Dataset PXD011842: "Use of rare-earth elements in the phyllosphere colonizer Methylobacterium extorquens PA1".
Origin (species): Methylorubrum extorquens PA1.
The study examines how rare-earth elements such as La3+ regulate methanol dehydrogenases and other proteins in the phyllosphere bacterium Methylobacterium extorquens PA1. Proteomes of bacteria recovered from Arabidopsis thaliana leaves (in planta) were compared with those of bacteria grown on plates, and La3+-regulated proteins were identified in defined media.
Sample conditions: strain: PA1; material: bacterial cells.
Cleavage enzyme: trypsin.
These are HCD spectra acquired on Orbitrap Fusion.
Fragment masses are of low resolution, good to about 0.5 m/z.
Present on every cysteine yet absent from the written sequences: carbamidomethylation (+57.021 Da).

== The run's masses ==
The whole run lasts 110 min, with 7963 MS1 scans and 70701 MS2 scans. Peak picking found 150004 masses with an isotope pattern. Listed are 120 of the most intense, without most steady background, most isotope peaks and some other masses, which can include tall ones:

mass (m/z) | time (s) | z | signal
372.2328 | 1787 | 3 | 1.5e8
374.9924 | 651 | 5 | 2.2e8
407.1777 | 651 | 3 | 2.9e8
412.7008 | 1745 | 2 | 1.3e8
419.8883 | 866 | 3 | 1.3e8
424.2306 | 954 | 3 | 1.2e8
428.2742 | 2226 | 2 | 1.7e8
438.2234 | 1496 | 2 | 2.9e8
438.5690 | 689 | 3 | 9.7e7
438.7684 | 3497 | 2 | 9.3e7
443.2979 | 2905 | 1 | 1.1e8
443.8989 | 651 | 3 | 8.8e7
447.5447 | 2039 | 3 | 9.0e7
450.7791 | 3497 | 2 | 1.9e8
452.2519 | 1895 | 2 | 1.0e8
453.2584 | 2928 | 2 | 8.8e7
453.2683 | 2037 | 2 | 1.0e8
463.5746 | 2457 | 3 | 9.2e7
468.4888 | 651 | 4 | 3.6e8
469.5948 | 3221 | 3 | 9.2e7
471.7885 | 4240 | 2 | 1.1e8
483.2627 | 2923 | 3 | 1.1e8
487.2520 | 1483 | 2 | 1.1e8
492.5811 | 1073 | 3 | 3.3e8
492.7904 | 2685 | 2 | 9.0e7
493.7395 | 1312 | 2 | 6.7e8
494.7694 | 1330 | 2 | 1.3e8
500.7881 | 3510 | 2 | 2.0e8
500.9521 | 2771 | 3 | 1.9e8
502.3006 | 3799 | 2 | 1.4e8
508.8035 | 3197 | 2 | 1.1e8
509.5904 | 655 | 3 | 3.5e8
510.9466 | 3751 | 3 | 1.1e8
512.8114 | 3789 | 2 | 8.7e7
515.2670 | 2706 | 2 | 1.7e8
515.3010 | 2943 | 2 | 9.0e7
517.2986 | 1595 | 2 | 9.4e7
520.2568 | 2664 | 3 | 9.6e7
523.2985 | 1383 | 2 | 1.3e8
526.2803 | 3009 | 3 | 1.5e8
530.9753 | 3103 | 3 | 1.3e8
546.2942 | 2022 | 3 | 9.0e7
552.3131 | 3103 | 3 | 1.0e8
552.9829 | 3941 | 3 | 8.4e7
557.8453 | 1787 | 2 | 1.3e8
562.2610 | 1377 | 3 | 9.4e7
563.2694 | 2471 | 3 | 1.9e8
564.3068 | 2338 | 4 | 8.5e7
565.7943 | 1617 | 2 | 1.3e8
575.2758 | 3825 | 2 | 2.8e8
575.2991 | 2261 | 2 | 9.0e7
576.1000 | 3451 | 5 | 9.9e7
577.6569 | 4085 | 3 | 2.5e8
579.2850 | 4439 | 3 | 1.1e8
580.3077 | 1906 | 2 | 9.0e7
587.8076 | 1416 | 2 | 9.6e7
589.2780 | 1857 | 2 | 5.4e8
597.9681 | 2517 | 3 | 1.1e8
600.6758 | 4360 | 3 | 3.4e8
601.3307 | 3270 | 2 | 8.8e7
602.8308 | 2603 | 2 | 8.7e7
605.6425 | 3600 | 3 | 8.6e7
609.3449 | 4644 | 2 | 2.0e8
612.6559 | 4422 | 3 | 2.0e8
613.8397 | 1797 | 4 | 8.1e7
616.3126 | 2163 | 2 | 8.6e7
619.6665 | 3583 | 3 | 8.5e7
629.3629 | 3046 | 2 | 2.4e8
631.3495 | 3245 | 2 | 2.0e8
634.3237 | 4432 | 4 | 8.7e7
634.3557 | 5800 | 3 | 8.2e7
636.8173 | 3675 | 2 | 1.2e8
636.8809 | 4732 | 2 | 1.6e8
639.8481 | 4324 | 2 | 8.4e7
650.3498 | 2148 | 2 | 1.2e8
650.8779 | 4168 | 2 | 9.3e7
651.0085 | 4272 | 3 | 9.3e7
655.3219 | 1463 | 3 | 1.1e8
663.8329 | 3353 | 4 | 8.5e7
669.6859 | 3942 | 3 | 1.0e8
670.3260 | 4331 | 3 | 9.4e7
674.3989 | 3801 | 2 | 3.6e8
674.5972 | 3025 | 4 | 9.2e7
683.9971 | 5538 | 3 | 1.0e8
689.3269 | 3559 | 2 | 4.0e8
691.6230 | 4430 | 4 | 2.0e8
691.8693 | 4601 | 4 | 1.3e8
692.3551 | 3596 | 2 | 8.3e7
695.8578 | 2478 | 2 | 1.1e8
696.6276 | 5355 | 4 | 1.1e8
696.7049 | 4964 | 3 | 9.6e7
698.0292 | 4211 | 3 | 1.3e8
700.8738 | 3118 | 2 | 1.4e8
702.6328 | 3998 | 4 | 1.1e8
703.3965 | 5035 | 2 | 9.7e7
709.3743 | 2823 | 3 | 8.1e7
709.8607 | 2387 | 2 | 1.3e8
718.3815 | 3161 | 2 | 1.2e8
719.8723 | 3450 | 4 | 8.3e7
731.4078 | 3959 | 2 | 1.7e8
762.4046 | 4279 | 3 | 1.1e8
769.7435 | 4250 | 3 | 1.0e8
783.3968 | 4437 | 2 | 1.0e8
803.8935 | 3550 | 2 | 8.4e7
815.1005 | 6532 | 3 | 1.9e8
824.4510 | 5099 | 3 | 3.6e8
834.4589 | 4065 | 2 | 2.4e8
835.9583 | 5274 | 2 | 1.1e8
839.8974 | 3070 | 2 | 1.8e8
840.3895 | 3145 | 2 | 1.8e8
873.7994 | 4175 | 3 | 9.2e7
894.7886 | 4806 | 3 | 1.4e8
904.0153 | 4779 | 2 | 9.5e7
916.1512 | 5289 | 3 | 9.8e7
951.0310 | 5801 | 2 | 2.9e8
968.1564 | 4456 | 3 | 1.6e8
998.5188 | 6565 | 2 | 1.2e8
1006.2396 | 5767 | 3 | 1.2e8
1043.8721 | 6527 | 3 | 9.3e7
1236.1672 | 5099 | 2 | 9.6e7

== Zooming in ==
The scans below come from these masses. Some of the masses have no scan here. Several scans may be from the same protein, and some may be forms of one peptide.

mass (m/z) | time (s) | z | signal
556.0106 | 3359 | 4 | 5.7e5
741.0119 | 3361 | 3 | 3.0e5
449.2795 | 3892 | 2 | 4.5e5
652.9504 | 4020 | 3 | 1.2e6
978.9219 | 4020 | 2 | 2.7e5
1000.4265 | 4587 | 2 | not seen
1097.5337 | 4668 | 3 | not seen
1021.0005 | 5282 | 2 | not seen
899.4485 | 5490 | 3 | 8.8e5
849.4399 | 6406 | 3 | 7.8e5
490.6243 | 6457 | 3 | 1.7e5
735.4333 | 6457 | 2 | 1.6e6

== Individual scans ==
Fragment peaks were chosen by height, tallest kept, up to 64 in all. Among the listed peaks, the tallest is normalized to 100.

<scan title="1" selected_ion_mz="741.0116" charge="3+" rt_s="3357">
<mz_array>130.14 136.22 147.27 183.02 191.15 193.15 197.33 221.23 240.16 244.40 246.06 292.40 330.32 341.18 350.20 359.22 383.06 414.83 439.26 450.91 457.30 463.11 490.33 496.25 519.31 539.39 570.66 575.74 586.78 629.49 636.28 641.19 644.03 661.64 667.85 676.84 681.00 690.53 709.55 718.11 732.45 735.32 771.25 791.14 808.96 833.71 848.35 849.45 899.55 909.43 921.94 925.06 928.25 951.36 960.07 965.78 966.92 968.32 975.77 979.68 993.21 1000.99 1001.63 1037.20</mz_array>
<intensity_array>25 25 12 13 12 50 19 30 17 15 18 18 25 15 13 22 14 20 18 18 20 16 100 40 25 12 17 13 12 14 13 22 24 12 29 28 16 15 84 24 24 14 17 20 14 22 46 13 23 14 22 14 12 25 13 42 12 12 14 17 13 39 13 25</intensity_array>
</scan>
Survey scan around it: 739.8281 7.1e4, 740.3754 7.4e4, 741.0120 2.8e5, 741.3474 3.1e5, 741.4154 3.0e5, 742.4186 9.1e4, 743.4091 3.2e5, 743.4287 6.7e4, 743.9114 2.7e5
Top hit: GYASFDYHVSDYREGDLVK
Confidence: confident
Matched peaks:
Y immonium: 136.22
y1: 147.27
a2: 193.15
b2: 221.23
y2: 246.06
y3-18: 341.18
y3: 359.22
y8^2+: 490.33
b6: 641.19
y17^3+: 667.85
y12^2+: 709.55
parent-18^3+: 735.32
y13^2+: 791.14
y14^2+: 848.35
y15^2+: 921.94
y16^2+: 965.78
y8 or b17-18^2+: 979.68
y17^2+: 1000.99

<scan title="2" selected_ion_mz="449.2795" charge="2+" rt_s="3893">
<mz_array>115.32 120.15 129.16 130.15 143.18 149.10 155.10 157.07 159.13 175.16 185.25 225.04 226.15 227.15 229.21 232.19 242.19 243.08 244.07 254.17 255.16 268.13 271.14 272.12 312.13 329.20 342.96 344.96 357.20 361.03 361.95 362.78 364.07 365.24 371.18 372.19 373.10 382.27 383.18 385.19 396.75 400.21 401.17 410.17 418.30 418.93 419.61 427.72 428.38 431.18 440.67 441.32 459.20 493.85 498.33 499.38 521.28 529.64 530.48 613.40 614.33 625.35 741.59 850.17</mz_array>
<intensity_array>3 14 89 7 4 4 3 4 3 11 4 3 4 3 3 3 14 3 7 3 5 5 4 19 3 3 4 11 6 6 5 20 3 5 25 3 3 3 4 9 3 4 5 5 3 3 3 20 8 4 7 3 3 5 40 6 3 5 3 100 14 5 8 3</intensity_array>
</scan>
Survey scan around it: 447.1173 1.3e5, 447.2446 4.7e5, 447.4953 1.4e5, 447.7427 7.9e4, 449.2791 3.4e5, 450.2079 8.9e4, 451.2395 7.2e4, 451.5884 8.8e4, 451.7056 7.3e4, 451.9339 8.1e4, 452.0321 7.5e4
Top hit: (+43.01)-LKDLIPR
Confidence: fairly confident
Matched peaks:
a1: 129.16
b1: 157.07
y1: 175.16
y2-18: 254.17
y2-17: 255.16
b2-17: 268.13
y2: 272.12
y6^2+: 371.18
b3-18: 382.27
b3-17: 383.18
y3: 385.19
b3: 400.21
y4: 498.33
y4 isotope: 499.38
y5: 613.40
y5 isotope: 614.33

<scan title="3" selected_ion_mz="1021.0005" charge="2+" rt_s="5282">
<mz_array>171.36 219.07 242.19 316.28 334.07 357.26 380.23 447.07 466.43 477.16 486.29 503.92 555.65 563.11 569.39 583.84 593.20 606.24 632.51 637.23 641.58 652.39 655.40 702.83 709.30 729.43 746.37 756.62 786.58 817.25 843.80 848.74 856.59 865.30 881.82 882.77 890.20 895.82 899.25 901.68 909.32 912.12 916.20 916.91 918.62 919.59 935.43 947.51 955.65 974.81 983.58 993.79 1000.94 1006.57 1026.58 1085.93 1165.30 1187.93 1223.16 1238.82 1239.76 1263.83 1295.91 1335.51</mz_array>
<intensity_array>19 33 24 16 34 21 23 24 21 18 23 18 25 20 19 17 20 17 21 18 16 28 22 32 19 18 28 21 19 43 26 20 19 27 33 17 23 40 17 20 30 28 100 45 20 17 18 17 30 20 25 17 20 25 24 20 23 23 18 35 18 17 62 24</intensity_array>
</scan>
Top hit: M(+15.99)ADIGELGPGEVGFFTGSIK
Confidence: confident
Matched peaks:
b2: 219.07
y2-18: 242.19
b3: 334.07
b4: 447.07
b5-18: 486.29
y6: 652.39
b7: 746.37
y8: 856.59
y18^2+: 912.12
y19^2+: 947.51
y9: 955.65
y12: 1238.82
y12 isotope: 1239.76
y13: 1295.91

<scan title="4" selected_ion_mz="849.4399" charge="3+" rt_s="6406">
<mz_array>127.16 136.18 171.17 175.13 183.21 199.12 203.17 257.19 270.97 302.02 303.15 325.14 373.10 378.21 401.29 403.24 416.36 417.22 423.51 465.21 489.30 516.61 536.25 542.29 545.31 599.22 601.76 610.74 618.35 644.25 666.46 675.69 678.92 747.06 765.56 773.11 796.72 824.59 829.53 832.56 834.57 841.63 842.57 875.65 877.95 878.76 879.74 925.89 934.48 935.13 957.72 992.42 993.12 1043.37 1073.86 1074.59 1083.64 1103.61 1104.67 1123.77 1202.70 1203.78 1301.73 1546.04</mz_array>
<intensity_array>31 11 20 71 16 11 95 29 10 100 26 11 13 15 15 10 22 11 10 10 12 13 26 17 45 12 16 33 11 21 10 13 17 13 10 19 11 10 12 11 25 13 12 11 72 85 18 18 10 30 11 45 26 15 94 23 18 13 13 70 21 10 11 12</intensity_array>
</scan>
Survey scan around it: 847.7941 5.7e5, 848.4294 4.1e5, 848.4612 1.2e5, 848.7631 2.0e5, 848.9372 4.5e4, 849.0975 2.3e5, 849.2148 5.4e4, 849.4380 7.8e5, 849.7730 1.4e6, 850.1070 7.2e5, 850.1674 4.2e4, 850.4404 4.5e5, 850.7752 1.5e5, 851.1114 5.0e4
Top hit: AMVVYDLPLNEVVFDFYDRLK
Confidence: confident
Matched peaks:
Y immonium: 136.18
a2: 175.13
b2: 203.17
b3: 302.02
b4: 401.29
y3: 416.36
y12^2+: 773.11
y13^2+: 829.53
y6: 841.63
y14^2+: 877.95
y15^2+: 934.48
y16^2+: 992.42
y17^2+: 1073.86
y8: 1103.61
y9: 1202.70
y9 isotope: 1203.78
y10: 1301.73

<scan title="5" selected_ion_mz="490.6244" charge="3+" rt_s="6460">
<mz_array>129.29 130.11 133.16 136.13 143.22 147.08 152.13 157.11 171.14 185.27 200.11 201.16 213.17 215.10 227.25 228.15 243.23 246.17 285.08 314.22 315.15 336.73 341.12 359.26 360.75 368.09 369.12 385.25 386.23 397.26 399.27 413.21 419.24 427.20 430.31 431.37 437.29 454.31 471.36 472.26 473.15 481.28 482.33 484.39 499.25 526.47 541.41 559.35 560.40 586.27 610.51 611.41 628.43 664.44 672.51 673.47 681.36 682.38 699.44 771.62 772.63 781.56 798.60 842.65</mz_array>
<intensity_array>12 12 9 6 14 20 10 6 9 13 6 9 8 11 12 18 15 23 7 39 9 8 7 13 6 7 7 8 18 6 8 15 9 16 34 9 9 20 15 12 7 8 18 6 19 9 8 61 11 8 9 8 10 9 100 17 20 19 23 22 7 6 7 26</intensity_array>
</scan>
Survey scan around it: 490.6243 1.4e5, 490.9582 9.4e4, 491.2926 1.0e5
Top hit: TGLNIEAVLEAIVK
Confidence: confident
Matched peaks:
y1-17: 130.11
y1: 147.08
y2-18: 228.15
y2: 246.17
y6^2+: 336.73
y3: 359.26
b4 or y7^2+: 386.23
y4: 430.31
y4 isotope: 431.37
b5-18: 481.28
b5: 499.25
y5-18: 541.41
y5: 559.35
y5 isotope: 560.40
b6: 628.43
y6: 672.51
y6 isotope: 673.47
b7-18: 681.36
b7: 699.44
y7: 771.62
y7 isotope: 772.63
y8: 842.65

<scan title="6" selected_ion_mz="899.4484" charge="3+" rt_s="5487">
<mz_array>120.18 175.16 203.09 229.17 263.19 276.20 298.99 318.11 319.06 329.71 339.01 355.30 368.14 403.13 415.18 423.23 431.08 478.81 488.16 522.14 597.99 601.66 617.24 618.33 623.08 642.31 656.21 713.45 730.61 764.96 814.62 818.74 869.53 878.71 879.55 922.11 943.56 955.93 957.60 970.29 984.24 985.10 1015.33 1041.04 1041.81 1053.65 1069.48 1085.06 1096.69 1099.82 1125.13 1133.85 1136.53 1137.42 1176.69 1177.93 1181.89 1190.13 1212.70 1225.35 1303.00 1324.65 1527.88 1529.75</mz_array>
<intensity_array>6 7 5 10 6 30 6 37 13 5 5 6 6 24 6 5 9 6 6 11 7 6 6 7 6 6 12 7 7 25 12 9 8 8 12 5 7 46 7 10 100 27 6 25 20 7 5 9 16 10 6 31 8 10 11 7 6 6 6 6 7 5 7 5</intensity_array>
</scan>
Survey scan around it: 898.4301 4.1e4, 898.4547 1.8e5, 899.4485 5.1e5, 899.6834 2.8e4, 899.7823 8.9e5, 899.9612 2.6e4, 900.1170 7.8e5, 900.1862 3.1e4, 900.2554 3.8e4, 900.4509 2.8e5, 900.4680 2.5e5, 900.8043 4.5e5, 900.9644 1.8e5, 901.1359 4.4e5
Top hit: MADIGELGPGEVGFFTGSIKEVADTR
Confidence: confident
Matched peaks:
F immonium: 120.18
b2: 203.09
y2: 276.20
b3: 318.11
a4: 403.13
b4: 431.08
b5: 488.16
b6: 617.24
y16-18^2+: 869.53
y16^2+: 878.71
y18^2+: 955.93
y19^2+: 984.24
y20^2+: 1041.04
y22^2+: 1133.85
y11: 1176.69
y23^2+: 1190.13
y14: 1527.88

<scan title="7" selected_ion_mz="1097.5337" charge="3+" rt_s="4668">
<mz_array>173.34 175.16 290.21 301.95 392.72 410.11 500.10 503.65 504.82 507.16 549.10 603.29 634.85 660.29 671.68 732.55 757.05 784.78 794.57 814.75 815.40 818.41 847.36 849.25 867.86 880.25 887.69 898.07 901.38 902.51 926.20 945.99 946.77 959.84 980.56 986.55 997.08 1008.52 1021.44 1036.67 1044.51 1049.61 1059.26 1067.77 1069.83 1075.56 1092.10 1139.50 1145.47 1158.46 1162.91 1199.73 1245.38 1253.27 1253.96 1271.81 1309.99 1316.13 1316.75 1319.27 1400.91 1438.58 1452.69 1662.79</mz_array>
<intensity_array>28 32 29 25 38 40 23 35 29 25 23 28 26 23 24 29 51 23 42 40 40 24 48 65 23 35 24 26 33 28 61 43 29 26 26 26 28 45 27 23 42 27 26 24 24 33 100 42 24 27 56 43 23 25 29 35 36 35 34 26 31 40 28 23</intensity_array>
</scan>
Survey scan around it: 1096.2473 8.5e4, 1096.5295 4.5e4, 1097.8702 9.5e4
Top hit: DGELKELHNPADMPDPMKIETVEEPWIR as its M+1 isotope
Confidence: confident
Matched peaks:
y1: 175.16
b3: 301.95
b11^2+: 603.29
b12^2+: 660.29
y13^2+: 814.75
b16^2+: 880.25
b17^2+: 945.99
y25^3+: 997.08
b9: 1036.67
y27^3+: 1059.26
y9: 1158.46
y21^2+: 1253.27
y10: 1271.81
y22^2+: 1309.99
y24^2+: 1438.58
b15: 1662.79

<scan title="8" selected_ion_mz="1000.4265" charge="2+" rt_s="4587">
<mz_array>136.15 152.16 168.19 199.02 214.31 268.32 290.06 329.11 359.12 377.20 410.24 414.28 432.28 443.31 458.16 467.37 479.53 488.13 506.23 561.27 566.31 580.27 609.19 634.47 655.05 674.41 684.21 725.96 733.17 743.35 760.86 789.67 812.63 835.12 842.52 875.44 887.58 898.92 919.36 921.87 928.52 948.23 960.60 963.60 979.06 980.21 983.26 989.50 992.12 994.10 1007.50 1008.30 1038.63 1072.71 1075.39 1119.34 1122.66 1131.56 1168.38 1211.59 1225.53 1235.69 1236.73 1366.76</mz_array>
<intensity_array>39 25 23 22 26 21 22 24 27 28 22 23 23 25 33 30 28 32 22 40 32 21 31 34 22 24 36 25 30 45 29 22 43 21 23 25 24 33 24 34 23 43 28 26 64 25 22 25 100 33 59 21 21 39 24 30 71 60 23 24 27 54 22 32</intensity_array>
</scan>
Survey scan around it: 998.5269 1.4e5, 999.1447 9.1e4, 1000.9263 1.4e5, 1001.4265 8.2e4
Top hit: (+43.01)-DMSEQMLDSMDIEKER
Confidence: leaning
Matched peaks:
b2: 290.06
b3-18: 359.12
b3: 377.20
y3-18: 414.28
y3: 432.28
b4-18: 488.13
b4: 506.23
y4: 561.27
b5: 634.47
y5: 674.41
y11^2+: 684.21
y6: 789.67
y13^2+: 812.63
y15^2+: 921.87
y8-18: 989.50
y8: 1007.50
y9: 1122.66
b10: 1211.59
y10: 1235.69
y10 isotope: 1236.73
y11: 1366.76

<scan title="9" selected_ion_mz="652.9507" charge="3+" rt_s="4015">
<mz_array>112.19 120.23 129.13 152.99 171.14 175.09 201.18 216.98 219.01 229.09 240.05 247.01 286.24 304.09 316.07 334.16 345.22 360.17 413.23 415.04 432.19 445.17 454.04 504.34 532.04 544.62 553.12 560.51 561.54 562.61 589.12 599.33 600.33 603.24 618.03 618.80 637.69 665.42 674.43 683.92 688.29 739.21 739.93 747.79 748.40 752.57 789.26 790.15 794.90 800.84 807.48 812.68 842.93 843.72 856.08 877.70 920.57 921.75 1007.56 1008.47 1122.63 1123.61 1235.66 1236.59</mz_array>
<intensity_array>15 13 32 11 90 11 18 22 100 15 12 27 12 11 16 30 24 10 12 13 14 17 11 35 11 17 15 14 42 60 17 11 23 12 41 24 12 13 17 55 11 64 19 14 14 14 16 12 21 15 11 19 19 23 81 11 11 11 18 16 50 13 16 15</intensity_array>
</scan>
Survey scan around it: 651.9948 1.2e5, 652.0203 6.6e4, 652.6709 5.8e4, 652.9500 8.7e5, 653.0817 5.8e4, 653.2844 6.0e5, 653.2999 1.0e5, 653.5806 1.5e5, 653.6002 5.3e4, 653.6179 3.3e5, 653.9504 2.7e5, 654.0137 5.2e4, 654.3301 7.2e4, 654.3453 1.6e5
Top hit: DMSEQMLDSMDIEKER
Confidence: confident
Matched peaks:
y1: 175.09
y3^2+: 216.98
a2: 219.01
b2-18: 229.09
b2: 247.01
y2-18: 286.24
y2: 304.09
b3-18: 316.07
b3: 334.16
y3: 432.19
b4-18: 445.17
y8^2+: 504.34
y4: 561.54
y10^2+: 618.03
y5: 674.43
y11^2+: 683.92
y12^2+: 747.79
y6: 789.26
y13^2+: 812.68
y14^2+: 856.08
y7: 920.57
y8: 1007.56
y9: 1122.63
y9 isotope: 1123.61
y10: 1235.66
y10 isotope: 1236.59

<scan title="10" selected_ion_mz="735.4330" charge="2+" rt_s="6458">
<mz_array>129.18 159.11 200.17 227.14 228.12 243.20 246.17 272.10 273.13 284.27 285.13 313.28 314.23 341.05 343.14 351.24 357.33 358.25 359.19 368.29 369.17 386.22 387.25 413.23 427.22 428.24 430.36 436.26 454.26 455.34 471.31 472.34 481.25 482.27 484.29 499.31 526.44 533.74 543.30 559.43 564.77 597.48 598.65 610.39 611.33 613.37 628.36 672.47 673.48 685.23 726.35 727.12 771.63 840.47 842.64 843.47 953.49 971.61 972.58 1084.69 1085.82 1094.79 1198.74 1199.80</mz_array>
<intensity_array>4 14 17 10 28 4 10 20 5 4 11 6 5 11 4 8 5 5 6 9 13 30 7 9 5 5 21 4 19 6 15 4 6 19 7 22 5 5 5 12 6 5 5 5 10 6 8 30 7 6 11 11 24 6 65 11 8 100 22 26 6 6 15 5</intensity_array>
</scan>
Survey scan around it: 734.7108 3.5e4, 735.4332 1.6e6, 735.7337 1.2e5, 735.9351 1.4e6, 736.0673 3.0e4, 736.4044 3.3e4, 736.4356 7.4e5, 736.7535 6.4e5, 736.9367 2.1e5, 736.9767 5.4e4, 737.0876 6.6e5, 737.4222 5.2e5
The same neutral mass as scan 5, in a different charge state and at about the same time. The peaks in common include that scan's b6, y2, y3, y4, y5, y6, y7 and y8.
Top hit: TGLNIEAVLEAIVK
Confidence: confident
Matched peaks:
y1-18: 129.18
b2: 159.11
y2-18: 228.12
y2: 246.17
b3: 272.10
y3: 359.19
b4-18: 368.29
b4-17: 369.17
b4: 386.22
b4 isotope: 387.25
y4: 430.36
a5: 471.31
b5-18: 481.25
b5-17: 482.27
b5: 499.31
y5: 559.43
b6-18: 610.39
b6-17: 611.33
b6: 628.36
y6: 672.47
y6 isotope: 673.48
parent-18^2+: 726.35
y7: 771.63
y8: 842.64
y8 isotope: 843.47
y9: 971.61
y9 isotope: 972.58
y10: 1084.69
y10 isotope: 1085.82
y11: 1198.74
y11 isotope: 1199.80

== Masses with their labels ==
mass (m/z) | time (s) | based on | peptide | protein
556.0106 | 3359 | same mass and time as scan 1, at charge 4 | GYASFDYHVSDYREGDLVK | lepA
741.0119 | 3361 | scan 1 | GYASFDYHVSDYREGDLVK | lepA
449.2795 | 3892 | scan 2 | (+43.01)-LKDLIPR | lepA
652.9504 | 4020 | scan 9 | DMSEQMLDSMDIEKER | lepA
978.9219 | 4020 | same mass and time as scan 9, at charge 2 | DMSEQMLDSMDIEKER | lepA
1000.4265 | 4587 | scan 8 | (+43.01)-DMSEQMLDSMDIEKER (uncertain) | lepA, if the peptide is right
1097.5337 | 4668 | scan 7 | DGELKELHNPADMPDPMKIETVEEPWIR as its M+1 isotope | lepA
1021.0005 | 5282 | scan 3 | M(+15.99)ADIGELGPGEVGFFTGSIK | lepA
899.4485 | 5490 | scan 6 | MADIGELGPGEVGFFTGSIKEVADTR | lepA
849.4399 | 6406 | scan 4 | AMVVYDLPLNEVVFDFYDRLK | lepA
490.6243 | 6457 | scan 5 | TGLNIEAVLEAIVK | lepA
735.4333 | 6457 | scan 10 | TGLNIEAVLEAIVK | lepA

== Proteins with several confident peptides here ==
- Scans 1, 2, 3, 4, 5, 6, 7, 9 and 10: 8 peptides of Elongation factor 4 (lepA, B7KR78, Methylorubrum extorquens). These scans cover residues 40-55, 170-183, 249-274, 383-410, 444-464, 469-487 and 520-526 of its 601 residues. Scan 8 may belong here too.